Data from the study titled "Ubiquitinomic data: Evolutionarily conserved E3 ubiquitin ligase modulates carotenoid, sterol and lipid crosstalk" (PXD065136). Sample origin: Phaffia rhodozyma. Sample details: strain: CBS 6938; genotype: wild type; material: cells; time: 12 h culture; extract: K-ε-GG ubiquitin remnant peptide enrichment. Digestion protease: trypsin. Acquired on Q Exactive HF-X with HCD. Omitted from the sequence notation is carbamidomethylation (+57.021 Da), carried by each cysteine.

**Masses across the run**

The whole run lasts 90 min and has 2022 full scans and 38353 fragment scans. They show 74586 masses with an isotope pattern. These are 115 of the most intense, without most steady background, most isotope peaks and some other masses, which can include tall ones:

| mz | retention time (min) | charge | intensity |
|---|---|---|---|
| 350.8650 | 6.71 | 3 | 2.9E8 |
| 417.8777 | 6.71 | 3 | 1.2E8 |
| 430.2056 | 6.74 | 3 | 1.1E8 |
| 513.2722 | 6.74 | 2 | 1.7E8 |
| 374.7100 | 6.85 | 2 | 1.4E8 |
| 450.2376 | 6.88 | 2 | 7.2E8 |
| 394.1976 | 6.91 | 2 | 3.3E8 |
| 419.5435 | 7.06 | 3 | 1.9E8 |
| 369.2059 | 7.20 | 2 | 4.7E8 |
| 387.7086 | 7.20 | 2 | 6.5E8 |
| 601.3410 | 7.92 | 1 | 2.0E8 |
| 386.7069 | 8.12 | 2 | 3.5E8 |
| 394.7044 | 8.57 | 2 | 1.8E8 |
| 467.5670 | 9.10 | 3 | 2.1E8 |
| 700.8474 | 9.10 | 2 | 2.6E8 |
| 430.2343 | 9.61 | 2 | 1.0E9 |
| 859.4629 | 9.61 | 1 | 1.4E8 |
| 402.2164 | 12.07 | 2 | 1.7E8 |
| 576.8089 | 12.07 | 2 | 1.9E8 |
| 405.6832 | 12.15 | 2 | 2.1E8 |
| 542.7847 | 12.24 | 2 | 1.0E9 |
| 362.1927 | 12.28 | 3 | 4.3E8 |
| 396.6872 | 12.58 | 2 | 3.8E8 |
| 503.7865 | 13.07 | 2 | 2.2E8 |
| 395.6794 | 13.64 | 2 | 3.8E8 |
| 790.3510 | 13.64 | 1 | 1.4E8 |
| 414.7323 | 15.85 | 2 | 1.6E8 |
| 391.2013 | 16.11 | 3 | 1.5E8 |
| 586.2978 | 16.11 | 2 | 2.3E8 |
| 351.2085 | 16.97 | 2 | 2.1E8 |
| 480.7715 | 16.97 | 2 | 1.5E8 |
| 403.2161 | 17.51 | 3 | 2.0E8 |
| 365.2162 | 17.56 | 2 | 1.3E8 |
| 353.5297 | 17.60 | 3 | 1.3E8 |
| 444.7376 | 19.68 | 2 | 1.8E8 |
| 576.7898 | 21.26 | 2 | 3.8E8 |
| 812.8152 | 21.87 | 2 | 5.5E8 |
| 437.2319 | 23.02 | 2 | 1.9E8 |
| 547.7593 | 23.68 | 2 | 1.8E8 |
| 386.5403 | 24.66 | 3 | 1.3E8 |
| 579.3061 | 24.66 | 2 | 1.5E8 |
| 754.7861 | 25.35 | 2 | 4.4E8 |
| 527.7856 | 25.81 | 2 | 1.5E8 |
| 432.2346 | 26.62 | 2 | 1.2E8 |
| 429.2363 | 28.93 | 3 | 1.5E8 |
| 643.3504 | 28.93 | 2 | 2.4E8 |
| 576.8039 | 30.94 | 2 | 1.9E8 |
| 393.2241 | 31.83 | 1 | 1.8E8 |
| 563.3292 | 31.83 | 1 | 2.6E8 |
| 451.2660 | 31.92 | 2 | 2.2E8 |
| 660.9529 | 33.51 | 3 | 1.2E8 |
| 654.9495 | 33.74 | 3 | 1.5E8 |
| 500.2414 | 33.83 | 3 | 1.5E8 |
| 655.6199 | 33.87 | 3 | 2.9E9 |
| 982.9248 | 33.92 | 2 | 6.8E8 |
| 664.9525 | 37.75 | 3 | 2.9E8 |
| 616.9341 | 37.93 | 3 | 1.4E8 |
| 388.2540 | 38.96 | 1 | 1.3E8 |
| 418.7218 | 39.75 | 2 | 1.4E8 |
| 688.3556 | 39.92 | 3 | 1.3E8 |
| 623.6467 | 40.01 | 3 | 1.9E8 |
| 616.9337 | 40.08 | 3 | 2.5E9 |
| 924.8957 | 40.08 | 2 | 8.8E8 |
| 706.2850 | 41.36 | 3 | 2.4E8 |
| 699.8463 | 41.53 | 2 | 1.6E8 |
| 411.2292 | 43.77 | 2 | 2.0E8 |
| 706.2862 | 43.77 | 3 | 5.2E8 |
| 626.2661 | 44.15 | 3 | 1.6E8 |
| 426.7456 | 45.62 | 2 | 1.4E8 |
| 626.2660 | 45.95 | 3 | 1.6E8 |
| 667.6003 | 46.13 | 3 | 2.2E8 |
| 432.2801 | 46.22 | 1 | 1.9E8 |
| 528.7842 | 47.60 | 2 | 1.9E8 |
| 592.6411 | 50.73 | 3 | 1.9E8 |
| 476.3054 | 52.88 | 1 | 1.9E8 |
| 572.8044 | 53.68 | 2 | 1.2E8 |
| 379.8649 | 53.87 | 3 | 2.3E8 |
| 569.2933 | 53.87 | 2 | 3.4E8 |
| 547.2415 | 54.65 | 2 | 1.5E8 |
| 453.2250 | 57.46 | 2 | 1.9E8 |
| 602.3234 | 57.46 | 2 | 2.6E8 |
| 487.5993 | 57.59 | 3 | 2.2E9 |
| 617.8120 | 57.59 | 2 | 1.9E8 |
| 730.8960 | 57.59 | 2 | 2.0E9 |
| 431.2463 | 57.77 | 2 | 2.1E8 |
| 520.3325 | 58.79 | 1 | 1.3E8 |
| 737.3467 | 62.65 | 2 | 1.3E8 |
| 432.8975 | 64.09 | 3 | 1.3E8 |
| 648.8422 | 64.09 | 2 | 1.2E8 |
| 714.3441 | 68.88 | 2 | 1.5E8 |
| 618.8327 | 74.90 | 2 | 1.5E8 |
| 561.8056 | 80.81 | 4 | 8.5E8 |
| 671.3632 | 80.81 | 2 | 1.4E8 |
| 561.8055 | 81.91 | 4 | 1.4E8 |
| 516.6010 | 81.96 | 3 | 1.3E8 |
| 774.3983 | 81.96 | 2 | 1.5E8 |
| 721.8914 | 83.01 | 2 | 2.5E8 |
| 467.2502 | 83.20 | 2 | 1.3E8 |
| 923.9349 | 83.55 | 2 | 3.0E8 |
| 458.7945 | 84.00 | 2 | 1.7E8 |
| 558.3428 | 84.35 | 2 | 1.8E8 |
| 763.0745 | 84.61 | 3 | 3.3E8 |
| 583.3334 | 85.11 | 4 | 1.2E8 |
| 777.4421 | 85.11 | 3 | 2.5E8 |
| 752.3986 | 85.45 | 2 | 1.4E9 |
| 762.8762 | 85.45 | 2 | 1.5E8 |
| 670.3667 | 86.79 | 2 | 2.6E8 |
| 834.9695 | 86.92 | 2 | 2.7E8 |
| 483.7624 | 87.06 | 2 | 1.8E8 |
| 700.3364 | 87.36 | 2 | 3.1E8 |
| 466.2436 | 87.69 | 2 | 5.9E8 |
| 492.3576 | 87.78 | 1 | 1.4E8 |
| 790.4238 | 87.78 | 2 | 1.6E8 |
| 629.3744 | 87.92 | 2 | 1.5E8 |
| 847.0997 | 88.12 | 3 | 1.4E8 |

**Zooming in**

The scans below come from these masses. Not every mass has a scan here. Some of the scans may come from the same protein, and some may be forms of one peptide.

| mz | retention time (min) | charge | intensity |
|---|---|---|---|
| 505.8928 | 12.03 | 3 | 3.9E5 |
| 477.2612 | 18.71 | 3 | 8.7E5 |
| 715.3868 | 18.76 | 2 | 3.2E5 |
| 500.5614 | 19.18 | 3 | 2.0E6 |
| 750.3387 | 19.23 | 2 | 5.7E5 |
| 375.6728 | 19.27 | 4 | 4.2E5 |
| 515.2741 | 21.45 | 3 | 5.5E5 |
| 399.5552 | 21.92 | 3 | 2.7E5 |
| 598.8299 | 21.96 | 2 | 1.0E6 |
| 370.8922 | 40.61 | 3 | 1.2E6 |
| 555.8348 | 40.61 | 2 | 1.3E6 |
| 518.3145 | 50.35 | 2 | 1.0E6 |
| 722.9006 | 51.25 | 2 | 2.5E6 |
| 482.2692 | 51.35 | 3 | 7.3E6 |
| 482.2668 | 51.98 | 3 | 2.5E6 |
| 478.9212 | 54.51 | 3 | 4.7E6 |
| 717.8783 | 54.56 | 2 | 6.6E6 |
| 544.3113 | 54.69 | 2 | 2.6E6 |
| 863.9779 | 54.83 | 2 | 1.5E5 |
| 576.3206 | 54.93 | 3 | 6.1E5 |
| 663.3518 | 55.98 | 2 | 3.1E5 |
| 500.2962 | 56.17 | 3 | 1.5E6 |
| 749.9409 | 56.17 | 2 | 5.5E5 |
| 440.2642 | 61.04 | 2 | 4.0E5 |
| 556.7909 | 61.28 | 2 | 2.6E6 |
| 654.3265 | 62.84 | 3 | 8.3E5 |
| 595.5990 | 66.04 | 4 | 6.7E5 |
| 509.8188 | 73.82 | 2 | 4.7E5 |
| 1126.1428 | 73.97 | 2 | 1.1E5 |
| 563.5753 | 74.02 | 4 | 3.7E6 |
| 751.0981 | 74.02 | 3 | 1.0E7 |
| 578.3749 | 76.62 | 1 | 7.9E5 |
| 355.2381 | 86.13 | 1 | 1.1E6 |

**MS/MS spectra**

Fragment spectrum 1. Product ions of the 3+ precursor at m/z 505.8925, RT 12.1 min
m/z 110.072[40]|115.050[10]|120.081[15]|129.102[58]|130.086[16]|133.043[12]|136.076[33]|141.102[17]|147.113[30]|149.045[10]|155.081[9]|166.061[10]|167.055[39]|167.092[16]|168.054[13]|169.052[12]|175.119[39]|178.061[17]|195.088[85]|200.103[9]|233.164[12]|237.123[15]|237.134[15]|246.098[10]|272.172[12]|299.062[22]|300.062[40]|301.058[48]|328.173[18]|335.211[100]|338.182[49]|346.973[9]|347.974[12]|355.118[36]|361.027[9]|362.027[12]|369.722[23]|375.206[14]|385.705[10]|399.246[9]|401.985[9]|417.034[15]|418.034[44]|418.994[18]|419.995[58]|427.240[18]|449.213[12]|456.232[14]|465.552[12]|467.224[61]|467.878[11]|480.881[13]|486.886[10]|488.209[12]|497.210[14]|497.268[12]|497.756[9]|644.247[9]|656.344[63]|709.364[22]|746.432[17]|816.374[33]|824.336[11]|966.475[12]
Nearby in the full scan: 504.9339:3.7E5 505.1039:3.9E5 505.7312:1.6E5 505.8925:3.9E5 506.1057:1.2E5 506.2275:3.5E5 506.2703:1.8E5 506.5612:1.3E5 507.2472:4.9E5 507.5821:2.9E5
Peak annotations: 110.072 (immonium H), 136.076 (immonium Y), 175.119 (y1+), 338.182 (y2+), 449.213 (y3-H2O+), 467.224 (y3+), 497.210 (b5+), 644.247 (b6+), 709.364 (y4+)
Call: SGTHNM[Oxidation]YK[GG]EYR (near certain, 99%)
Protein: 60s ribosomal protein l20 (A0A0F7SYB0, Phaffia rhodozyma)
Further peaks fit a co-eluting peptide: GHCPPSPMK (2+, m/z 505.73): 147.113 (y1+), 195.088 (b2+), 355.118 (b3+), 375.206 (y3+), 656.344 (y6+), 816.374 (y7+)

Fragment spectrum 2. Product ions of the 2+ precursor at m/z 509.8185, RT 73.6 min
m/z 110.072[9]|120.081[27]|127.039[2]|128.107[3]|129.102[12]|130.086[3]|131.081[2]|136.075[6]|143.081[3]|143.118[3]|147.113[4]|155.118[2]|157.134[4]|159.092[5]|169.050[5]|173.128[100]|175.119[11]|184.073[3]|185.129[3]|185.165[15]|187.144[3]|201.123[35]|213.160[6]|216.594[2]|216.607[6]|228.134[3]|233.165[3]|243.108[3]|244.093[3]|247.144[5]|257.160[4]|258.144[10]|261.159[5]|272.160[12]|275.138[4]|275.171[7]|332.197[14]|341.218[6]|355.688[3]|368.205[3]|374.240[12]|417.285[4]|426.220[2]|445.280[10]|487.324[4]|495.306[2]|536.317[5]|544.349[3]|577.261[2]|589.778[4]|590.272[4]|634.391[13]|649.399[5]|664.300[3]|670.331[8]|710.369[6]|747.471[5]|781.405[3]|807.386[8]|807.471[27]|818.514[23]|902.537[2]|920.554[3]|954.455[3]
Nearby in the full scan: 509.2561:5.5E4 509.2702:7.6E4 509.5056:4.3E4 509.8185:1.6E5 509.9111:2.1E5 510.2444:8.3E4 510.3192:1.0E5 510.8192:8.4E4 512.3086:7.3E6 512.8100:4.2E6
Peak annotations: 120.081 (immonium F), 129.102 (y1-H2O+), 130.086 (y1-NH3+), 147.113 (y1+), 157.134 (AI-CO internal), 173.128 (a2+), 185.129 (AI internal), 185.165 (IV-CO internal), 201.123 (b2+), 213.160 (IV internal), 228.134 (VQ internal), 233.165 (IF-CO internal), 257.160 (y2-H2O+), 258.144 (y2-NH3+), 261.159 (IF internal), 272.160 (b3+), 275.171 (y2+), 332.197 (AIF internal), 341.218 (IVQ internal), 374.240 (y3+), 445.280 (AIFI internal), 487.324 (y4+), 634.391 (y5+), 747.471 (y6+), 818.514 (y7+)
Call: TVAIFIVQK (near certain, 99%)
Protein: Regulation of transcription from pol ii promoter-related protein (A0A0F7SK59, Phaffia rhodozyma)

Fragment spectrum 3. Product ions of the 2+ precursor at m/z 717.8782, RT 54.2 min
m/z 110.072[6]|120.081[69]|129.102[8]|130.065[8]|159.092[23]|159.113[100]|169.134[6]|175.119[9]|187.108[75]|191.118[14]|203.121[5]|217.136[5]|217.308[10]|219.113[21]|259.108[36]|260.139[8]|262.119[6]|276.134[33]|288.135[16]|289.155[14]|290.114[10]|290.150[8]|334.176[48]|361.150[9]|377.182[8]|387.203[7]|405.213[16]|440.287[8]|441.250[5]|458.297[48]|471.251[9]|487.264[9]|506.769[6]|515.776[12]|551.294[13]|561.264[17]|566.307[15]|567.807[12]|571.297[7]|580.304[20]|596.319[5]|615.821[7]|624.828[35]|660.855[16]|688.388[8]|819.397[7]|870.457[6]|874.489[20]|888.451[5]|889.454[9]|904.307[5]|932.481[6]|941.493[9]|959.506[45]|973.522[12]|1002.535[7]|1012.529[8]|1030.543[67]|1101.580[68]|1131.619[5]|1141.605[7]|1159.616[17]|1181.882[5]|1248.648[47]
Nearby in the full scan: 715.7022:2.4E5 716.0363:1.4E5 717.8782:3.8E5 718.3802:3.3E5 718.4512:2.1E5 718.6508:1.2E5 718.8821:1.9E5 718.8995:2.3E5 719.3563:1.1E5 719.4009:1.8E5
Peak annotations: 120.081 (immonium F), 159.092 (immonium W), 159.113 (a2+), 187.108 (b2+), 191.118 (FA-CO internal), 219.113 (FA internal), 260.139 (TW-CO internal), 276.134 (y2+), 288.135 (TW internal), 290.150 (FAA internal), 334.176 (b3+), 377.182 (y3+), 387.203 (b4-H2O+), 405.213 (b4+), 471.251 (y7-H2O++), 506.769 (y8-H2O++), 515.776 (y8++), 551.294 (y9++), 561.264 (y5+), 615.821 (y10-H2O++), 624.828 (y10++), 874.489 (b7+), 941.493 (y7-H2O+), 959.506 (y7+), 1012.529 (y8-H2O+), 1030.543 (y8+), 1101.580 (y9+), 1131.619 (a10+), 1141.605 (b10-H2O+), 1159.616 (b10+), 1248.648 (y10+)
Call: SVFAAK[GG]RPSTWA (near certain, 99%)
Protein: 60s ribosomal protein l20 (A0A0F7SYB0, Phaffia rhodozyma)

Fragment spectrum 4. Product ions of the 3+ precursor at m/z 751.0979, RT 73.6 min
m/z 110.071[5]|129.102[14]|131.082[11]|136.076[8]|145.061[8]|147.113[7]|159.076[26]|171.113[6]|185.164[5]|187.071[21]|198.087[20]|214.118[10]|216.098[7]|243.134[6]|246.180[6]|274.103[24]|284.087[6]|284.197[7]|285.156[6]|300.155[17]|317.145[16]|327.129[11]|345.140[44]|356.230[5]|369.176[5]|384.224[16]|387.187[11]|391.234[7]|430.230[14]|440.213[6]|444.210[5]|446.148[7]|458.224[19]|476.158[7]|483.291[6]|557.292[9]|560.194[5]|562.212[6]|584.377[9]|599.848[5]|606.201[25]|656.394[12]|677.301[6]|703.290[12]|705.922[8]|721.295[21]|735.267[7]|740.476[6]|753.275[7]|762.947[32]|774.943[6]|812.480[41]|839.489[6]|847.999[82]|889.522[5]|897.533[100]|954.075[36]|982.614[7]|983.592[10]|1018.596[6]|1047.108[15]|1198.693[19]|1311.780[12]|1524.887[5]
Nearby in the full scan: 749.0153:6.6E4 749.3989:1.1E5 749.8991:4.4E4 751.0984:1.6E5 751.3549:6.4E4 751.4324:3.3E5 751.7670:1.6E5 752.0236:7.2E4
Peak annotations: 129.102 (y1-H2O+), 131.082 (a2+), 145.061 (SG internal), 147.113 (y1+), 159.076 (b2+), 171.113 (VA internal), 187.071 (GE internal), 198.087 (b3-H2O+), 214.118 (VN internal), 216.098 (b3+), 243.134 (EI internal), 246.180 (y2+), 274.103 (SGE internal), 284.197 (IVA internal), 285.156 (AVN internal), 300.155 (GEI internal), 317.145 (a4+), 327.129 (b4-H2O+), 345.140 (b4+), 356.230 (y3-H2O+), 384.224 (VAVN internal), 387.187 (SGEI internal), 430.230 (a5+), 440.213 (b5-H2O+), 458.224 (b5+), 557.292 (b6+), 584.377 (y5+), 599.848 (y9++), 656.394 (y10++), 705.922 (y11++), 740.476 (y6+), 762.947 (y12++), 812.480 (y13++), 839.489 (y14-NH3++), 847.999 (y14++), 897.533 (y15++), 954.075 (y16++), 982.614 (y7+), 1018.596 (y17++), 1047.108 (y18++), 1198.693 (y9+), 1311.780 (y10+), 1524.887 (y12+)
Call: ASGEIVAVNVISEK[GG]RPLQVK (near certain, 99%)
Protein: 60s ribosomal protein l20 (A0A0F7SYB0, Phaffia rhodozyma)

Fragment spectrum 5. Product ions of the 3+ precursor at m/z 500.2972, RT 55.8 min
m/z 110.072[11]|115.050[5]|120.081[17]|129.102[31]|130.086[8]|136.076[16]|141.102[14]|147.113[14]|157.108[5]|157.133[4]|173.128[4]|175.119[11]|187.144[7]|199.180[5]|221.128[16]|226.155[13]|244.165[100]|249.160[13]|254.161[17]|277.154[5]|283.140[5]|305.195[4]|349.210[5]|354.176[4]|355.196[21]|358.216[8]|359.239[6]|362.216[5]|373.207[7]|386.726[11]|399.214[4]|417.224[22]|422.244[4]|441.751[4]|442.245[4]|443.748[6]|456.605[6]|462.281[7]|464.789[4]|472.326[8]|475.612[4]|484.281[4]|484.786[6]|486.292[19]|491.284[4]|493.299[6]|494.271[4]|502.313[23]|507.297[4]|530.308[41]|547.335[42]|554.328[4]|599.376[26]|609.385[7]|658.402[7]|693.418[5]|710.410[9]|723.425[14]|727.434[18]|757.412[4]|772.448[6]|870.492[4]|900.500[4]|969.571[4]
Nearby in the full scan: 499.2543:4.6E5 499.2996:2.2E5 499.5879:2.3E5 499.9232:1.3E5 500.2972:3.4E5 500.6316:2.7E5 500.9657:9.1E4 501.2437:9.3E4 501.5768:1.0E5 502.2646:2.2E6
Peak annotations: 129.102 (y1-H2O+), 130.086 (y1-NH3+), 136.076 (immonium Y), 147.113 (y1+), 226.155 (y2-H2O+), 244.165 (y2+), 249.160 (YI-CO internal), 254.161 (b2+), 277.154 (YI internal), 355.196 (y3-H2O+), 373.207 (y3+), 386.726 (b5++), 399.214 (b3-H2O+), 417.224 (b3+), 441.751 (b6-H2O++), 442.245 (b6-NH3++), 486.292 (y4+), 502.313 (a4+), 507.297 (b7++), 530.308 (b4+), 599.376 (y5+), 710.410 (y6-NH3+), 727.434 (y6+), 772.448 (b5+), 900.500 (b6+), 969.571 (y7+)
Call: RPYIK[GG]QLLEPK (near certain, 99%)
Protein: 60s ribosomal protein l20 (A0A0F7SYB0, Phaffia rhodozyma)

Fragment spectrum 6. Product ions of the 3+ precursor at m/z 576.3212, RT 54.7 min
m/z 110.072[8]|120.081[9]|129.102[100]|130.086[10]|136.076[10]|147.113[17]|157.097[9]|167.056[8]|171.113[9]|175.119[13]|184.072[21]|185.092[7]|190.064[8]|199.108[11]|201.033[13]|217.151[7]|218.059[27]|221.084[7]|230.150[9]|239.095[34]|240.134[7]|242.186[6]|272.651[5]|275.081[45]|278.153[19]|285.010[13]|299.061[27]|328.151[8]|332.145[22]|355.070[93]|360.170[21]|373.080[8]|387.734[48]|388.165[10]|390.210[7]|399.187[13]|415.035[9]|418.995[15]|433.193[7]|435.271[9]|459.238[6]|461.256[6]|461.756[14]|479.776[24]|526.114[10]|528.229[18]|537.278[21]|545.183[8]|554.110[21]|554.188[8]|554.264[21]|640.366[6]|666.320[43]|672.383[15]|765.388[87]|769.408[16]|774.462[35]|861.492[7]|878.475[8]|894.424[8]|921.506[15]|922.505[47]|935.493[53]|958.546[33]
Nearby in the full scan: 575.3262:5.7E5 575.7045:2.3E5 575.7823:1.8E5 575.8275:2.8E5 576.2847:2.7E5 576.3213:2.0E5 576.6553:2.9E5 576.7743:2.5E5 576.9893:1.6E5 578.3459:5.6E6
Peak annotations: 120.081 (immonium F), 175.119 (y1+), 242.186 (b2+), 328.151 (PTE internal), 387.734 (y5++), 399.187 (PTEA internal), 435.271 (y3+), 479.776 (y7++), 528.229 (PTEAE internal), 640.366 (b6+), 769.408 (b7+), 774.462 (y5+), 861.492 (y6+), 958.546 (y7+)
Call: KLPTEAEPSPK[GG]LFR (near certain, 99%)
Protein: 60s ribosomal protein l20 (A0A0F7SYB0, Phaffia rhodozyma)
Further peaks fit a co-eluting peptide: GCGIVEFTNR (2+, m/z 576.78): 218.059 (b2+), 275.081 (b3+), 388.165 (b4+), 390.210 (y3+), 537.278 (y4+), 666.320 (y5+), 765.388 (y6+), 878.475 (y7+), 935.493 (y8+)

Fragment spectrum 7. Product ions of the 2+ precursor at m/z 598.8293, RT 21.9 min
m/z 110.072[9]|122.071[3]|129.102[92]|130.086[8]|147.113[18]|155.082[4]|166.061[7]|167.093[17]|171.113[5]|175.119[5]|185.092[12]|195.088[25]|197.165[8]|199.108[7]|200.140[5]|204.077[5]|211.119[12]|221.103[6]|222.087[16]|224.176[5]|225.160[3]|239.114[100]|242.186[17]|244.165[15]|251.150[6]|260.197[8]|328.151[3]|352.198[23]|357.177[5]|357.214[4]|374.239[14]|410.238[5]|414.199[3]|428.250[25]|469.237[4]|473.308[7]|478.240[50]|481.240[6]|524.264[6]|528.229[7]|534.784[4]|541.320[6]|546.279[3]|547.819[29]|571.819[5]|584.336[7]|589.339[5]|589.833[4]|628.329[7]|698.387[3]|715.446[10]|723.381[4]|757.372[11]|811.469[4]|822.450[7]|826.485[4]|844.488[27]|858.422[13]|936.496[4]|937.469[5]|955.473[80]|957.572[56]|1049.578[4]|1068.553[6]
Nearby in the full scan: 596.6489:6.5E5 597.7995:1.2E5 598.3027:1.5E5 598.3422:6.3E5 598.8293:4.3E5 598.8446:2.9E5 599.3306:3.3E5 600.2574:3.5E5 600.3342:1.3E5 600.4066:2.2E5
Against scan 6, the neutral mass is about 530.30 Da lighter. Shared peaks include that scan's b2+. Moved by the same mass: scan 6's y5+ to 244.165 (y2+ here), y7+ to 428.250 (y4+ here).
Peak annotations: 129.102 (y1-H2O+), 130.086 (y1-NH3+), 147.113 (y1+), 224.176 (b2-H2O+), 225.160 (b2-NH3+), 242.186 (b2+), 244.165 (y2+), 328.151 (PTE internal), 410.238 (y4-H2O+), 428.250 (y4+), 469.237 (y9-H2O++), 478.240 (y9++), 528.229 (PTEAE internal), 534.784 (y10++), 628.329 (y6+), 757.372 (y7+), 858.422 (y8+), 937.469 (y9-H2O+), 955.473 (y9+), 1068.553 (y10+)
Call: KLPTEAEPSPK (near certain, 99%)
Protein: 60s ribosomal protein l20 (A0A0F7SYB0, Phaffia rhodozyma)

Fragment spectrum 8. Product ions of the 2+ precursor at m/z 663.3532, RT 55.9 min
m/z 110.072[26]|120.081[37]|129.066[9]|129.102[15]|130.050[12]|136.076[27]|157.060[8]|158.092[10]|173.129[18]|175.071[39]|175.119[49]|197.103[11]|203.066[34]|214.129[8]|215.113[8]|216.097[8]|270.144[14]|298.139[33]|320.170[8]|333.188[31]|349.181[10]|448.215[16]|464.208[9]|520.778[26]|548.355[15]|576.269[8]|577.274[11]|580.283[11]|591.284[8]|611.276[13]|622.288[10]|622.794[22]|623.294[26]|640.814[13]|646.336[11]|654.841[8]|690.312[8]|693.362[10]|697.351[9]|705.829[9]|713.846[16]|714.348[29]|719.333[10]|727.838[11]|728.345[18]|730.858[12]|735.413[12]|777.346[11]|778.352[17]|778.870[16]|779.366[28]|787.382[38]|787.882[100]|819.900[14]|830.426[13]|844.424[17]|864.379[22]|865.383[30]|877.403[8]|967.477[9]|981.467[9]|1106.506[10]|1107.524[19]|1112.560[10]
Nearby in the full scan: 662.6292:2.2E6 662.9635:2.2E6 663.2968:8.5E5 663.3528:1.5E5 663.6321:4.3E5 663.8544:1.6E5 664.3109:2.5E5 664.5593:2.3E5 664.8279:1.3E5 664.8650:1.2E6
Peak annotations: 120.081 (immonium F), 136.076 (immonium Y), 158.092 (y1-NH3+), 175.119 (y1+), 197.103 (b2-NH3+), 214.129 (b2+), 215.113 (y2-NH3+), 591.284 (b5+), 654.841 (parent-NH3++), 735.413 (y6+), 864.379 (b7-H2O+), 865.383 (b7-NH3+), 981.467 (b8+), 1112.560 (y9+)
Call: GRFTEYQVLGR (toss-up, 60%); or none of these (toss-up, 40%)
Protein: 60s ribosomal protein l20 (A0A0F7SYB0, Phaffia rhodozyma), if the peptide is right

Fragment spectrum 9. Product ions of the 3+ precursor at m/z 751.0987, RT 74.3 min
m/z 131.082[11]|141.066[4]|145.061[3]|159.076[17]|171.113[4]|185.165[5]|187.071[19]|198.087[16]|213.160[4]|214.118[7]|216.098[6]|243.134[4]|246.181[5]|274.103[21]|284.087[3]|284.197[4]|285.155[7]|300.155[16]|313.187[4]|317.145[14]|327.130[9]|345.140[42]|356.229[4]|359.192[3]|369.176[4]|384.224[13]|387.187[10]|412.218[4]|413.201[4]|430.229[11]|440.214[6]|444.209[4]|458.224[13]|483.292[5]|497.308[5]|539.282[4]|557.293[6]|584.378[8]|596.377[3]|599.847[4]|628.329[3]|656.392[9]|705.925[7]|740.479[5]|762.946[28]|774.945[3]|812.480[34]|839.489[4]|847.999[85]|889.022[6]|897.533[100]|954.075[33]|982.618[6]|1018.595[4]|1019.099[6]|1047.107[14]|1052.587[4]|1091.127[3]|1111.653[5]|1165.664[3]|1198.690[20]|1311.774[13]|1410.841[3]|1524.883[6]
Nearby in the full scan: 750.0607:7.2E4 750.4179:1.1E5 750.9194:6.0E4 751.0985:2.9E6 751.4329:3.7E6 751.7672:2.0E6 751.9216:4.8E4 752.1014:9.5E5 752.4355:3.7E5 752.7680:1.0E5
The same precursor as scan 4. The peaks in common include that scan's y12+, y12++, y13++, y14++, y15++, y16++, y17++ and y18++.
Peak annotations: 131.082 (a2+), 141.066 (b2-H2O+), 145.061 (SG internal), 159.076 (b2+), 171.113 (VA internal), 185.165 (IV-CO internal), 187.071 (GE internal), 198.087 (b3-H2O+), 213.160 (IV internal), 214.118 (VN internal), 216.098 (b3+), 243.134 (EI internal), 246.181 (y2+), 274.103 (SGE internal), 284.197 (IVA internal), 285.155 (AVN internal), 300.155 (GEI internal), 313.187 (VNV internal), 317.145 (a4+), 327.130 (b4-H2O+), 345.140 (b4+), 356.229 (y3-H2O+), 384.224 (VAVN internal), 387.187 (SGEI internal), 430.229 (a5+), 440.214 (b5-H2O+), 458.224 (b5+), 539.282 (b6-H2O+), 557.293 (b6+), 584.378 (y5+), 599.847 (y9++), 628.329 (b7+), 656.392 (y10++), 705.925 (y11++), 740.479 (y6+), 762.946 (y12++), 812.480 (y13++), 839.489 (y14-NH3++), 847.999 (y14++), 889.022 (y15-NH3++), 897.533 (y15++), 954.075 (y16++), 982.618 (y7+), 1018.595 (y17++), 1019.099 (y17++ iso1), 1047.107 (y18++), 1111.653 (y8+), 1198.690 (y9+), 1311.774 (y10+), 1410.841 (y11+), 1524.883 (y12+)
Call: ASGEIVAVNVISEK[GG]RPLQVK (near certain, 99%)
Protein: 60s ribosomal protein l20 (A0A0F7SYB0, Phaffia rhodozyma)

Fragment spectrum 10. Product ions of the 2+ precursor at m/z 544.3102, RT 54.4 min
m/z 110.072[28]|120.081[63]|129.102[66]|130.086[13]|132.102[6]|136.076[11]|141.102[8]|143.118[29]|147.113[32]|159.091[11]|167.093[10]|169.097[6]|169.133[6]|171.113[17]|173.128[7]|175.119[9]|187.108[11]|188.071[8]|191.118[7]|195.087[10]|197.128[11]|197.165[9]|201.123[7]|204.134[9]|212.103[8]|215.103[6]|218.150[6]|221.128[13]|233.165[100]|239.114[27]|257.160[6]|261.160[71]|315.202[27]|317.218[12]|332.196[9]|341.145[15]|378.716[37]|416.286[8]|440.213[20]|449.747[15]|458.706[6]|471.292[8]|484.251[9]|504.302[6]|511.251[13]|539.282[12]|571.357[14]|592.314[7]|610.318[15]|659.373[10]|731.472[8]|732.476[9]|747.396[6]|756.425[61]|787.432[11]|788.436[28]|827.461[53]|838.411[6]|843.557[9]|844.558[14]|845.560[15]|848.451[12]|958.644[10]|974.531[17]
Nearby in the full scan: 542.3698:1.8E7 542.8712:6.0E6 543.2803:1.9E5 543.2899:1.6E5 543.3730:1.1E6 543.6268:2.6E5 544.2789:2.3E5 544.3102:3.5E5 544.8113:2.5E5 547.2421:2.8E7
Peak annotations: 120.081 (immonium F), 129.102 (y1-H2O+), 130.086 (y1-NH3+), 141.102 (AP-CO internal), 143.118 (VA-CO internal), 147.113 (y1+), 169.097 (AP internal), 171.113 (VA internal), 201.123 (y2-NH3+), 212.103 (PN internal), 218.150 (y2+), 233.165 (a2+), 261.160 (b2+), 317.218 (y3+), 332.196 (b3+), 341.145 (PNE internal), 378.716 (y7++), 416.286 (y4+), 440.213 (PNEV internal), 539.282 (PNEVV internal), 610.318 (PNEVVA internal), 659.373 (y6+), 756.425 (y7+), 827.461 (y8+), 974.531 (y9+)
Call: IFAPNEVVAK (near certain, 99%)
Protein: 60s ribosomal protein l20 (A0A0F7SYB0, Phaffia rhodozyma)

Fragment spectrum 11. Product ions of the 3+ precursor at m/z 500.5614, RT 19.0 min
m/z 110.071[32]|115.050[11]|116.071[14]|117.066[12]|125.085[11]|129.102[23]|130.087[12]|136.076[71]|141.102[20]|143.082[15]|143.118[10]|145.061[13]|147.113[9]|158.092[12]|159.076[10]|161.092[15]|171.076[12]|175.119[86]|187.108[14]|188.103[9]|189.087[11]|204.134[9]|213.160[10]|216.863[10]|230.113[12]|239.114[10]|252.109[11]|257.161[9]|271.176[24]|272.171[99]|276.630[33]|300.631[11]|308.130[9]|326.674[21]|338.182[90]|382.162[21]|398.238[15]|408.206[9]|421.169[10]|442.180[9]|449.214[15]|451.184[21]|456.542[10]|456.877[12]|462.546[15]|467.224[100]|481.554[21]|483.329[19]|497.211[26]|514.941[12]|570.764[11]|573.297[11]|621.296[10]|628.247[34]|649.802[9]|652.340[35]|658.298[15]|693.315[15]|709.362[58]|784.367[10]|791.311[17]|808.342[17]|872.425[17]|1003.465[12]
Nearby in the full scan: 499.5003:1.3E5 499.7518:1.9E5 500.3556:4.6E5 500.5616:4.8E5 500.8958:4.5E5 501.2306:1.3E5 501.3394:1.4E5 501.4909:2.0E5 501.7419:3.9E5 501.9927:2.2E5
Against scan 1, the neutral mass is about 15.99 Da lighter. Recurring here: that scan's b5+, y1+, y2+, y3+ and y4+. Shifted by that mass: that scan's b6+ to 628.247.
Peak annotations: 110.071 (immonium H), 117.066 (a2+), 136.076 (immonium Y), 145.061 (b2+), 158.092 (y1-NH3+), 159.076 (GT internal), 175.119 (y1+), 239.114 (TH internal), 252.109 (HN internal), 338.182 (y2+), 449.214 (y3-H2O+), 467.224 (y3+), 497.211 (b5+), 628.247 (b6+), 709.362 (y4+), 791.311 (b7+), 872.425 (y5+), 1003.465 (y6+)
Call: SGTHNMYK[GG]EYR (near certain, 99%)
Protein: 60s ribosomal protein l20 (A0A0F7SYB0, Phaffia rhodozyma)

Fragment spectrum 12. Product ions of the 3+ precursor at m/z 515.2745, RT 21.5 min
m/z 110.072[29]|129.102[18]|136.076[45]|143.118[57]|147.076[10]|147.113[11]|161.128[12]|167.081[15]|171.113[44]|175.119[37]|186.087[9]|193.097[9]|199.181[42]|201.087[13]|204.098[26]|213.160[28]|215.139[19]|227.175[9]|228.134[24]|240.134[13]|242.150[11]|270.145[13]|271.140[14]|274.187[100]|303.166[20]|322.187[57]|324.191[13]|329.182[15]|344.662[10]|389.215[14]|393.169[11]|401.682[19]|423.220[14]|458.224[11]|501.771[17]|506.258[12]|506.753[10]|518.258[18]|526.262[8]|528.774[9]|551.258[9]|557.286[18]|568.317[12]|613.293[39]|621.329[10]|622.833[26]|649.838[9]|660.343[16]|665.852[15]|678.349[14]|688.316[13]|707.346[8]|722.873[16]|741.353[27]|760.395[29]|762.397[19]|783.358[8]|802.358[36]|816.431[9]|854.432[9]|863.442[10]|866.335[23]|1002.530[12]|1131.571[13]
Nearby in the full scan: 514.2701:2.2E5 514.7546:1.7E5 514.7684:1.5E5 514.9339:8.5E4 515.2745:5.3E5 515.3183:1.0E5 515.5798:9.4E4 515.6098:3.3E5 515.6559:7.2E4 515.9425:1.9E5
Peak annotations: 143.118 (a2+), 171.113 (b2+), 175.119 (y1+), 274.187 (y2+), 389.215 (y3+), 501.771 (y6++), 518.258 (y4+), 557.286 (y7-H2O++), 622.833 (y8++), 678.349 (y9-H2O++), 722.873 (y10++), 760.395 (y5+), 1002.530 (y6+), 1131.571 (y7+)
Call: VAEIEK[GG]K[GG]EDVR (very likely, 90%)
Protein: 60s ribosomal protein l20 (A0A0F7SYB0, Phaffia rhodozyma)

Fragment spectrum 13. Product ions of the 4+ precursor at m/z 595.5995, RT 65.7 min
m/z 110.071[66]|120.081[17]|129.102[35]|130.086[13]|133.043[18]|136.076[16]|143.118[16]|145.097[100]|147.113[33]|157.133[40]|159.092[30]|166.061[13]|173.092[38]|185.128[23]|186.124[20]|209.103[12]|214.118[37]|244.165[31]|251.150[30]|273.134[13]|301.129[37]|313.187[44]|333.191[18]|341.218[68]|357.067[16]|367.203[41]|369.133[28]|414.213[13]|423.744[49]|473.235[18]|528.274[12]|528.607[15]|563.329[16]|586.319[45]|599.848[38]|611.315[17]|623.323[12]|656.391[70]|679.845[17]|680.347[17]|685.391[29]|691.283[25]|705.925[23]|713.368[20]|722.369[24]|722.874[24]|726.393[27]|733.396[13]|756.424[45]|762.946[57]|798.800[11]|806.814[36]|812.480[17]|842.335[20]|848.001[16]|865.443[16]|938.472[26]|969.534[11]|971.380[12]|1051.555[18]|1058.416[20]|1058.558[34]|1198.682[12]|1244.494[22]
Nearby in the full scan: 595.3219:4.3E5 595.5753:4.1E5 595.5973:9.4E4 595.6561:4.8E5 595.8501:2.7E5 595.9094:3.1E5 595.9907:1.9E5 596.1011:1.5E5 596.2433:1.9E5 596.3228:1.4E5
Compared with scan 9, this peptide measures about 128.09 Da heavier. Recurring here: that scan's y9+, y9++, y10++, y11++, y12++, y13++ and y14++. Moved by the same mass: scan 9's b4+ to 473.235 (b5+ here), b5+ to 586.319 (b6+ here), b6+ to 685.391 (b7+ here), b7+ to 756.424 (b8+ here).
Peak annotations: 129.102 (y1-H2O+), 130.086 (y1-NH3+), 147.113 (y1+), 244.165 (y4++), 473.235 (b5+), 586.319 (b6+), 599.848 (y9++), 656.391 (y10++), 685.391 (b7+), 705.925 (y11++), 756.424 (b8+), 762.946 (y12++), 812.480 (y13++), 848.001 (y14++), 969.534 (b10+), 1198.682 (y9+)
Call: KASGEIVAVNVISEK[GG]RPLQVK (near certain, 98%)
Protein: 60s ribosomal protein l20 (A0A0F7SYB0, Phaffia rhodozyma)
Further peaks fit a co-eluting peptide: ALQIHYPDIHGPTPPK (3+, m/z 595.32): 185.128 (b2+), 313.187 (b3+), 341.218 (y3+), 563.329 (b5+), 726.393 (b6+), 733.396 (y7+), 938.472 (b8+), 1051.555 (b9+), 1058.558 (y10+)

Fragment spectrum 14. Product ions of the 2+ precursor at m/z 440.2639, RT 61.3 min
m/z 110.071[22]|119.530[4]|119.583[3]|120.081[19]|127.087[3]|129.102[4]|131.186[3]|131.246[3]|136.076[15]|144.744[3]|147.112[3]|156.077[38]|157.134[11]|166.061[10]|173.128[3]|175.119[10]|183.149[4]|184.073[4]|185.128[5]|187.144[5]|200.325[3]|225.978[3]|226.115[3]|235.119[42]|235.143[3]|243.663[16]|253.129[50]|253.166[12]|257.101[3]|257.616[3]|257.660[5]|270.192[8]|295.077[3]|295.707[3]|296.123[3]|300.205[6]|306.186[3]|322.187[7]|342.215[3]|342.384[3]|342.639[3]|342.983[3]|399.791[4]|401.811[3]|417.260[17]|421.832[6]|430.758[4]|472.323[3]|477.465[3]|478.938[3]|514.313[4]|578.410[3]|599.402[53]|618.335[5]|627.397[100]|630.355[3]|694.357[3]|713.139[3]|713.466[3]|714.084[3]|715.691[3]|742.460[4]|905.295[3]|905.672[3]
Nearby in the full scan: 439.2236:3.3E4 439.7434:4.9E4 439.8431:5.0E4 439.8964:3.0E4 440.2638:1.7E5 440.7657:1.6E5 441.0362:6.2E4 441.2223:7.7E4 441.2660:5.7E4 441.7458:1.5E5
Peak annotations: 110.071 (immonium H), 120.081 (immonium F), 156.077 (y1+), 235.119 (y2-H2O+), 253.129 (y2+), 253.166 (b2-NH3+), 257.660 (b4++), 270.192 (b2+), 417.260 (b3+), 514.313 (b4+), 599.402 (a5+), 627.397 (b5+)
Call: LRFPLPH (very likely, 90%)
Protein: 60s ribosomal protein l20 (A0A0F7SYB0, Phaffia rhodozyma)

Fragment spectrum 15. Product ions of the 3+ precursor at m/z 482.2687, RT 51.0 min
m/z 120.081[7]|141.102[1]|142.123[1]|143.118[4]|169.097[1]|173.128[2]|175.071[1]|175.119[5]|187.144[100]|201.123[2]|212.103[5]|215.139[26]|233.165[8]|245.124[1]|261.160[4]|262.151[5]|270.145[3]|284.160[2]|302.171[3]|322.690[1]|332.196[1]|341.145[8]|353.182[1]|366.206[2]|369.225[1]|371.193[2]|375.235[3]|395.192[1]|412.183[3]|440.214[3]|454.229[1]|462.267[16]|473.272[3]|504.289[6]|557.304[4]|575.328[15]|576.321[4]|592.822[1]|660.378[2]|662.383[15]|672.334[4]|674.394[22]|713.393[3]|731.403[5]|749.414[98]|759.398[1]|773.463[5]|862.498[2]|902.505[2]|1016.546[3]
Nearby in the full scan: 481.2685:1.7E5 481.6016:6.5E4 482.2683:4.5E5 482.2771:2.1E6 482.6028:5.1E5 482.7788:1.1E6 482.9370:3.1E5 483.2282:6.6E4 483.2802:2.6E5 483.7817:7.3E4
Compared with scan 10, the neutral mass is about 357.18 Da heavier. The peaks in common include scan 10's b2+ and b3+. Moved by the same mass: scan 10's y1+ to 504.289 (y3+ here), y2+ to 575.328 (y4+ here), y3+ to 674.394 (y5+ here), y4+ to 773.463 (y6+ here), y6+ to 1016.546 (y8+ here).
Peak annotations: 120.081 (immonium F), 175.119 (y1+), 233.165 (a2+), 245.124 (y2-NH3+), 261.160 (b2+), 262.151 (y2+), 332.196 (b3+), 341.145 (PNE internal), 412.183 (APNE internal), 440.214 (PNEV internal), 504.289 (y3+), 557.304 (y9++), 575.328 (y4+), 592.822 (y10++), 672.334 (b6+), 674.394 (y5+), 773.463 (y6+), 902.505 (y7+), 1016.546 (y8+)
Call: IFAPNEVVAK[GG]SR (near certain, 99%)
Protein: 60s ribosomal protein l20 (A0A0F7SYB0, Phaffia rhodozyma)
Further peaks fit a co-eluting peptide: TLSSLSLSR (2+, m/z 482.28): 215.139 (b2+), 302.171 (b3+), 375.235 (y3+), 462.267 (y4+), 662.383 (y6+), 749.414 (y7+), 862.498 (y8+)

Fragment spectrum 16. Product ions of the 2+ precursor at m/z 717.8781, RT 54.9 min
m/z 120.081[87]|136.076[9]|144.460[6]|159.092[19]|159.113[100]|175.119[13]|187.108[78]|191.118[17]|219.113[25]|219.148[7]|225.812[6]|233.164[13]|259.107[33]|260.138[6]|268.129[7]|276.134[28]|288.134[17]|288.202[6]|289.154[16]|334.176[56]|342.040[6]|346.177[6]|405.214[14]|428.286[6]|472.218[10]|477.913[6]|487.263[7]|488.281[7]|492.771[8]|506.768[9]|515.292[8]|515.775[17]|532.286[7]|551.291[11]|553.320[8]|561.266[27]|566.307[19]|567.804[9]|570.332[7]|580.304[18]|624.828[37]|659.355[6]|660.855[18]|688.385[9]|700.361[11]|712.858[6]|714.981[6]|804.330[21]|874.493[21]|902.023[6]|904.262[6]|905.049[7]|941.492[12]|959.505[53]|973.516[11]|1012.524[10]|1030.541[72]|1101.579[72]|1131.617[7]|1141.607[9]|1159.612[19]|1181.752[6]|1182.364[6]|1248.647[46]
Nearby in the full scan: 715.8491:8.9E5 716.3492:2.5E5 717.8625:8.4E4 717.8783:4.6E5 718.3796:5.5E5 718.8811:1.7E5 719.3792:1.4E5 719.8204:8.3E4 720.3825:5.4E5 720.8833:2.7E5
The same precursor as scan 3. The peaks in common include scan 3's y5+, y7+, y8+, y8++, y9+, y9++, y10+ and y10++.
Peak annotations: 120.081 (immonium F), 159.092 (immonium W), 159.113 (a2+), 187.108 (b2+), 191.118 (FA-CO internal), 219.113 (FA internal), 260.138 (TW-CO internal), 276.134 (y2+), 288.134 (TW internal), 334.176 (b3+), 405.214 (b4+), 472.218 (PSTW internal), 506.768 (y8-H2O++), 515.775 (y8++), 532.286 (FAAK[GG] internal), 551.291 (y9++), 561.266 (y5+), 624.828 (y10++), 874.493 (b7+), 941.492 (y7-H2O+), 959.505 (y7+), 1012.524 (y8-H2O+), 1030.541 (y8+), 1101.579 (y9+), 1141.607 (b10-H2O+), 1159.612 (b10+), 1248.647 (y10+)
Call: SVFAAK[GG]RPSTWA (near certain, 99%)
Protein: 60s ribosomal protein l20 (A0A0F7SYB0, Phaffia rhodozyma)

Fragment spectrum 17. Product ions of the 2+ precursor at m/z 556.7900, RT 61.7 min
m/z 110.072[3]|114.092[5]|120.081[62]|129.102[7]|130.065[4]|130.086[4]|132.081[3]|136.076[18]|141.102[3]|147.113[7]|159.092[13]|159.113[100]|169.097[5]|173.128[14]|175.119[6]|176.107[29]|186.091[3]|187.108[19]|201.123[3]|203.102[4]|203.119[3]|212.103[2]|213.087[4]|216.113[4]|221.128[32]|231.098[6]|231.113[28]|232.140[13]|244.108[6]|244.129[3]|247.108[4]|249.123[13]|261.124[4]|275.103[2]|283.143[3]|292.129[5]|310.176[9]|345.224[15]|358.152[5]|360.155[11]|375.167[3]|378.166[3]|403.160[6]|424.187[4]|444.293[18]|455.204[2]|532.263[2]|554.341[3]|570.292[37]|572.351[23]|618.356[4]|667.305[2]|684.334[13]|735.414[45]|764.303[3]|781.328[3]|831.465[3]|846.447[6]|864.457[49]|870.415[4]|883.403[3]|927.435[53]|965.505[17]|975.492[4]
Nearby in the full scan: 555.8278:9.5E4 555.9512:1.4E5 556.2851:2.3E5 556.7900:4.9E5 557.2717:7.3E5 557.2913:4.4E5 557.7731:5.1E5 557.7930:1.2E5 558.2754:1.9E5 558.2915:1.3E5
Peak annotations: 120.081 (immonium F), 136.076 (immonium Y), 175.119 (y1+), 203.102 (TE-CO internal), 213.087 (TE-H2O internal), 221.128 (a2+), 231.098 (TE internal), 231.113 (b2-H2O+), 232.140 (y2+), 249.123 (b2+), 292.129 (YQ internal), 345.224 (y3+), 360.155 (b3-H2O+), 378.166 (b3+), 444.293 (y4+), 572.351 (y5+), 735.414 (y6+), 846.447 (y7-H2O+), 864.457 (y7+), 965.505 (y8+)
Call: FTEYQVLGR (near certain, 99%)
Protein: 60s ribosomal protein l20 (A0A0F7SYB0, Phaffia rhodozyma)

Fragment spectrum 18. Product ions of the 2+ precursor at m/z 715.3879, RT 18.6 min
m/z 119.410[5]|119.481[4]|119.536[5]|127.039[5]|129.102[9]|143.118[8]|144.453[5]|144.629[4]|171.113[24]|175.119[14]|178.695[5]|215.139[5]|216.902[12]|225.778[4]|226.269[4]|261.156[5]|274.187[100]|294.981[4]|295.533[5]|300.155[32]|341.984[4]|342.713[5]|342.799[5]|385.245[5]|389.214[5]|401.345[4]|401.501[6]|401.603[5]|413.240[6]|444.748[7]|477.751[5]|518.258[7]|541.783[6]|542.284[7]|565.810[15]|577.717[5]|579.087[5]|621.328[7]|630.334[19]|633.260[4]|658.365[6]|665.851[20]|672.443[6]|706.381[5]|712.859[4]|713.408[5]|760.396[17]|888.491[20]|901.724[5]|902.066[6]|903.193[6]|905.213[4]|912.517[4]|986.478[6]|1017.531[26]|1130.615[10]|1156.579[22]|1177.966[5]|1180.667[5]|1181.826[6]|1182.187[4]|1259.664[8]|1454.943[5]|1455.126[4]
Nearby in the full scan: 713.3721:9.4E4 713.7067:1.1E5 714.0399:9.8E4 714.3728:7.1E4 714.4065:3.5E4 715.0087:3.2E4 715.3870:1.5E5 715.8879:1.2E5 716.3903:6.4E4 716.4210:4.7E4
Against scan 12, the neutral mass is about 114.04 Da lighter. Shared peaks include that scan's b2+, y1+, y2+, y3+, y4+ and y5+. Moved by the same mass, divided by the ion's charge: that scan's y6+ to 888.491, y6++ to 444.748, y7+ to 1017.531, y8++ to 565.810, y10++ to 665.851.
Peak annotations: 143.118 (a2+), 171.113 (b2+), 175.119 (y1+), 274.187 (y2+), 300.155 (b3+), 385.245 (a4+), 389.214 (y3+), 413.240 (b4+), 444.748 (y6++), 518.258 (y4+), 542.284 (b5+), 565.810 (y8++), 621.328 (y9-H2O++), 630.334 (y9++), 665.851 (y10++), 706.381 (parent-H2O++), 760.396 (y5+), 888.491 (y6+), 912.517 (b7+), 1017.531 (y7+), 1130.615 (y8+), 1156.579 (b9+), 1259.664 (y9+)
Call: VAEIEKK[GG]EDVR (near certain, 99%)
Protein: 60s ribosomal protein l20 (A0A0F7SYB0, Phaffia rhodozyma)

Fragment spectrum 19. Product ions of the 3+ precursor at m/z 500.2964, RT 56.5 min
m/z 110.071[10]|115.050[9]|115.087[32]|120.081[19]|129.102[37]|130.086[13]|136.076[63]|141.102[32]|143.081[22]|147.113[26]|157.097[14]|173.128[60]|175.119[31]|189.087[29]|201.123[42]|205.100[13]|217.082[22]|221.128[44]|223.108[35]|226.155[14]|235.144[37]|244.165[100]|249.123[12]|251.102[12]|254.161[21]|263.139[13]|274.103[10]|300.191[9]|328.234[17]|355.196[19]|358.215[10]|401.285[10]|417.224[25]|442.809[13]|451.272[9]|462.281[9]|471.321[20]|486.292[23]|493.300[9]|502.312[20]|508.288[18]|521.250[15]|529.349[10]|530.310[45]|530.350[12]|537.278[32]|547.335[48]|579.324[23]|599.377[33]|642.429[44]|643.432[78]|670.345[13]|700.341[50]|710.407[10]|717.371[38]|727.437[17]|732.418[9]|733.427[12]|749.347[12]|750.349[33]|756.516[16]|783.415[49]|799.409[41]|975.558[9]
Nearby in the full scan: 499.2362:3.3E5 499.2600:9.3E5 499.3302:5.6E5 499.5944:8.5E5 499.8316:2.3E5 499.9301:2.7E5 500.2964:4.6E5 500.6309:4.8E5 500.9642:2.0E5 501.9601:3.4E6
Same precursor as scan 5. Shared peaks include scan 5's b2+, b3+, b4+, y1+, y2+, y4+, y5+ and y6+.
Peak annotations: 129.102 (y1-H2O+), 130.086 (y1-NH3+), 136.076 (immonium Y), 147.113 (y1+), 226.155 (y2-H2O+), 244.165 (y2+), 254.161 (b2+), 300.191 (y5++), 355.196 (y3-H2O+), 417.224 (b3+), 486.292 (y4+), 502.312 (a4+), 530.310 (b4+), 599.377 (y5+), 710.407 (y6-NH3+), 727.437 (y6+)
Call: RPYIK[GG]QLLEPK (near certain, 99%)
Protein: 60s ribosomal protein l20 (A0A0F7SYB0, Phaffia rhodozyma)

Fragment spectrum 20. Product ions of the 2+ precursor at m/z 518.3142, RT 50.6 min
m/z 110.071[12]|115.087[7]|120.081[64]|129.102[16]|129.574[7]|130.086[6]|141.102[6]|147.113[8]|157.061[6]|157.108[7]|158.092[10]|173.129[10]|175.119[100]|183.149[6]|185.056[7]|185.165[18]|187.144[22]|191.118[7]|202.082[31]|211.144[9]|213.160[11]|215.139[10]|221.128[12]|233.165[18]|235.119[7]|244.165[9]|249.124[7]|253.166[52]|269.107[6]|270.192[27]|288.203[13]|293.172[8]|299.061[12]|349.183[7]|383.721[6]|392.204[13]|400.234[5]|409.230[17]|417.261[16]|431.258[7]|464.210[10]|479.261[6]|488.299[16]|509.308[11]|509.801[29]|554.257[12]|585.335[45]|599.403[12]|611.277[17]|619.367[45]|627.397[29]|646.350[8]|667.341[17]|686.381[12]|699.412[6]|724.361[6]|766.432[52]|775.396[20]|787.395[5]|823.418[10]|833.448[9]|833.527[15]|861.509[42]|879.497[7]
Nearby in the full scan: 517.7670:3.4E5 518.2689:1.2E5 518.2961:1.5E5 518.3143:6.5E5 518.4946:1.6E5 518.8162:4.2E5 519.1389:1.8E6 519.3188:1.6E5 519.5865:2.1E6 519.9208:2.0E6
Against scan 14, this peptide measures about 156.10 Da heavier. The peaks in common include that scan's b2+, b3+ and b5+. Shifted by that mass: that scan's y2+ to 409.230 (y3+ here).
Peak annotations: 110.071 (immonium H), 120.081 (immonium F), 157.108 (y1-H2O+), 158.092 (y1-NH3+), 175.119 (y1+), 183.149 (PL-CO internal), 211.144 (PL internal), 235.119 (PH internal), 253.166 (b2-NH3+), 270.192 (b2+), 383.721 (y6++), 392.204 (y3-NH3+), 400.234 (b3-NH3+), 409.230 (y3+), 417.261 (b3+), 431.258 (b7++), 509.308 (parent-H2O++), 509.801 (parent-NH3++), 599.403 (a5+), 619.367 (y5+), 627.397 (b5+), 766.432 (y6+), 861.509 (b7+)
Call: LRFPLPHR (very likely, 90%)
Protein: 60s ribosomal protein l20 (A0A0F7SYB0, Phaffia rhodozyma)

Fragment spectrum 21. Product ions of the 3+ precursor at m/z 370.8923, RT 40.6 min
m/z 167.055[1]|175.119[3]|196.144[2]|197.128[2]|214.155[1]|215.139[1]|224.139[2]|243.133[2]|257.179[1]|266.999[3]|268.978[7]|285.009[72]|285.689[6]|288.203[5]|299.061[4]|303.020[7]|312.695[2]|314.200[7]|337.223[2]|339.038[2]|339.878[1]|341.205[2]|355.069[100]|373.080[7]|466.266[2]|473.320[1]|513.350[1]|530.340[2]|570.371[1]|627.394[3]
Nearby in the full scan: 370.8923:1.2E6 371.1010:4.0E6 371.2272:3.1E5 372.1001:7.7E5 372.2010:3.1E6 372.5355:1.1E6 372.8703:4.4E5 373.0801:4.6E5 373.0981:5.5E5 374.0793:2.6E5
Peak annotations: 175.119 (y1+), 214.155 (a2+), 224.139 (b2-H2O+), 288.203 (y2+), 314.200 (y4++), 337.223 (b3-H2O+), 466.266 (b4-H2O+), 530.340 (y3+), 627.394 (y4+)
Call: QLLEPK[GG]LR (very likely, 90%)
Protein: 60s ribosomal protein l20 (A0A0F7SYB0, Phaffia rhodozyma)

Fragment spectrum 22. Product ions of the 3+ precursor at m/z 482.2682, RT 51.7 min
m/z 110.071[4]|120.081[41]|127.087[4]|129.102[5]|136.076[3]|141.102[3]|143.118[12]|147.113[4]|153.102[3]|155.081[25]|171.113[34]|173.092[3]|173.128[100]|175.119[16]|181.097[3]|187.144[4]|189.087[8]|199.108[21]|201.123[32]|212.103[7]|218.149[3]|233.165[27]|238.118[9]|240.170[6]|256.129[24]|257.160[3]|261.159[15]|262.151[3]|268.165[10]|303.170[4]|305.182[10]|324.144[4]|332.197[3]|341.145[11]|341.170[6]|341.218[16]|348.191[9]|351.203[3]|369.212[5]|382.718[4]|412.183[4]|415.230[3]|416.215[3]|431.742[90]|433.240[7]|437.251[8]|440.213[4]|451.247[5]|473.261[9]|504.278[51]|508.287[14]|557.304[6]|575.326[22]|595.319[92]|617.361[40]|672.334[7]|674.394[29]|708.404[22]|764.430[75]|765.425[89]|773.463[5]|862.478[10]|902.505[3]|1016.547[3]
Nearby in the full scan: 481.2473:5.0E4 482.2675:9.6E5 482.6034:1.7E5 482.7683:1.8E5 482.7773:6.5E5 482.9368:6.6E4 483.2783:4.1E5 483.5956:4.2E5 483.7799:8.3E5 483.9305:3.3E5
Same precursor as scan 15. The peaks in common include scan 15's y1+, y2+, y4+, y5+, y6+, y7+, y8+ and y9++.
Peak annotations: 120.081 (immonium F), 175.119 (y1+), 233.165 (a2+), 261.159 (b2+), 262.151 (y2+), 332.197 (b3+), 557.304 (y9++), 575.326 (y4+), 672.334 (b6+), 674.394 (y5+), 773.463 (y6+), 902.505 (y7+), 1016.547 (y8+)
Call: IFAPNEVVAK[GG]SR (near certain, 99%)
Protein: 60s ribosomal protein l20 (A0A0F7SYB0, Phaffia rhodozyma)

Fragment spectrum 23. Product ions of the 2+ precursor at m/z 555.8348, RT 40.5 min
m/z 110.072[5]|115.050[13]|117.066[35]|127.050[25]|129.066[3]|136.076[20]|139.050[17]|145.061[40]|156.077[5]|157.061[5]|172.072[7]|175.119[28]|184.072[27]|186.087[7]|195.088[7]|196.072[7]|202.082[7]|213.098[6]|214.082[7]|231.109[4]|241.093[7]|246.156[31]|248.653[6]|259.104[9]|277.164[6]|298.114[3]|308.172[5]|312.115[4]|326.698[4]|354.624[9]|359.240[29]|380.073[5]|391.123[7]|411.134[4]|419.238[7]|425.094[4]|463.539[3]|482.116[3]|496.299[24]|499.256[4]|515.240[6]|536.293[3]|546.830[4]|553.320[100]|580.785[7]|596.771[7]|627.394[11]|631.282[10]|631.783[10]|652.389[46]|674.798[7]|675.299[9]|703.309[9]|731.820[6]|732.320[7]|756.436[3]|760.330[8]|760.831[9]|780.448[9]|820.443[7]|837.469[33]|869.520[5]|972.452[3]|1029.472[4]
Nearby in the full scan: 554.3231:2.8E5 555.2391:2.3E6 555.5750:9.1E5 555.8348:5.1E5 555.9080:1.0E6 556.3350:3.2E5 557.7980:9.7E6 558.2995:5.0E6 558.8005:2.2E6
Peak annotations: 175.119 (y1+), 546.830 (parent-H2O++), 627.394 (y4+), 756.436 (y5+), 869.520 (y6+)
Call: QLLEPK[GG]LR (very likely, 90%)
Protein: 60s ribosomal protein l20 (A0A0F7SYB0, Phaffia rhodozyma)

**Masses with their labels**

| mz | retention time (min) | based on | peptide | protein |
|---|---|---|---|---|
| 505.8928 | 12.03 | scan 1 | SGTHNM[Oxidation]YK[GG]EYR | 60s ribosomal protein l20 (A0A0F7SYB0) |
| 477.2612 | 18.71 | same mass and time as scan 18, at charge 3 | VAEIEKK[GG]EDVR | 60s ribosomal protein l20 (A0A0F7SYB0) |
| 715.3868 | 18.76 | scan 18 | VAEIEKK[GG]EDVR | 60s ribosomal protein l20 (A0A0F7SYB0) |
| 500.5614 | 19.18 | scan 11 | SGTHNMYK[GG]EYR | 60s ribosomal protein l20 (A0A0F7SYB0) |
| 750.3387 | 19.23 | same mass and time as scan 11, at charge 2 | SGTHNMYK[GG]EYR | 60s ribosomal protein l20 (A0A0F7SYB0) |
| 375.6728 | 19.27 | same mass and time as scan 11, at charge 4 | SGTHNMYK[GG]EYR | 60s ribosomal protein l20 (A0A0F7SYB0) |
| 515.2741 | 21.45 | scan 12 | VAEIEK[GG]K[GG]EDVR | 60s ribosomal protein l20 (A0A0F7SYB0) |
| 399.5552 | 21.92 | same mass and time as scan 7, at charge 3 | KLPTEAEPSPK | 60s ribosomal protein l20 (A0A0F7SYB0) |
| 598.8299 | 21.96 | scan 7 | KLPTEAEPSPK | 60s ribosomal protein l20 (A0A0F7SYB0) |
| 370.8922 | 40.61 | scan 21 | QLLEPK[GG]LR | 60s ribosomal protein l20 (A0A0F7SYB0) |
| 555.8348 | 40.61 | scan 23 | QLLEPK[GG]LR | 60s ribosomal protein l20 (A0A0F7SYB0) |
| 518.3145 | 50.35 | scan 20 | LRFPLPHR | 60s ribosomal protein l20 (A0A0F7SYB0) |
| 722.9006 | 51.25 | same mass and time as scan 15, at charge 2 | IFAPNEVVAK[GG]SR | 60s ribosomal protein l20 (A0A0F7SYB0) |
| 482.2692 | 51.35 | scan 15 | IFAPNEVVAK[GG]SR | 60s ribosomal protein l20 (A0A0F7SYB0) |
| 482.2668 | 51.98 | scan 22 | IFAPNEVVAK[GG]SR | 60s ribosomal protein l20 (A0A0F7SYB0) |
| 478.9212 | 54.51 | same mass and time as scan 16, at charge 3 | SVFAAK[GG]RPSTWA | 60s ribosomal protein l20 (A0A0F7SYB0) |
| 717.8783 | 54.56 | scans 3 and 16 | SVFAAK[GG]RPSTWA | 60s ribosomal protein l20 (A0A0F7SYB0) |
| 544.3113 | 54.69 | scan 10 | IFAPNEVVAK | 60s ribosomal protein l20 (A0A0F7SYB0) |
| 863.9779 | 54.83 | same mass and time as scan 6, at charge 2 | KLPTEAEPSPK[GG]LFR | 60s ribosomal protein l20 (A0A0F7SYB0) |
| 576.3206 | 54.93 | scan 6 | KLPTEAEPSPK[GG]LFR | 60s ribosomal protein l20 (A0A0F7SYB0) |
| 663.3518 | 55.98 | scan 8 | GRFTEYQVLGR (uncertain) | 60s ribosomal protein l20 (A0A0F7SYB0), if the peptide is right |
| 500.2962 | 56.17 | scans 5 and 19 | RPYIK[GG]QLLEPK | 60s ribosomal protein l20 (A0A0F7SYB0) |
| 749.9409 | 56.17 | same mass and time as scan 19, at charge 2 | RPYIK[GG]QLLEPK | 60s ribosomal protein l20 (A0A0F7SYB0) |
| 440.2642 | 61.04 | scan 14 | LRFPLPH | 60s ribosomal protein l20 (A0A0F7SYB0) |
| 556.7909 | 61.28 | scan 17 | FTEYQVLGR | 60s ribosomal protein l20 (A0A0F7SYB0) |
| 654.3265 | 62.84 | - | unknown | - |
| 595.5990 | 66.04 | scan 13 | KASGEIVAVNVISEK[GG]RPLQVK | 60s ribosomal protein l20 (A0A0F7SYB0) |
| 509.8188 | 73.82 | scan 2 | TVAIFIVQK | Regulation of transcription from pol ii promoter-related protein (A0A0F7SK59) |
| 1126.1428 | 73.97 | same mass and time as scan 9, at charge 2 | ASGEIVAVNVISEK[GG]RPLQVK | 60s ribosomal protein l20 (A0A0F7SYB0) |
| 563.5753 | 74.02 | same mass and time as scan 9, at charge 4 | ASGEIVAVNVISEK[GG]RPLQVK | 60s ribosomal protein l20 (A0A0F7SYB0) |
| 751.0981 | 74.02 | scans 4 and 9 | ASGEIVAVNVISEK[GG]RPLQVK | 60s ribosomal protein l20 (A0A0F7SYB0) |
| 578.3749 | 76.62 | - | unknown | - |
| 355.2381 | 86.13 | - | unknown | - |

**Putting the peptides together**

- Scans 1, 3, 4, 5, 6, 7, 9, 10, 11, 12, 13, 14, 15, 16, 17, 18, 19, 20, 21, 22 and 23: 14 peptides of 60s ribosomal protein l20 (A0A0F7SYB0, Phaffia rhodozyma). These scans cover residues 44-66, 69-80, 93-113, 125-135, 166-195 and 201-212 of its 212 residues. Scan 8 may belong here too.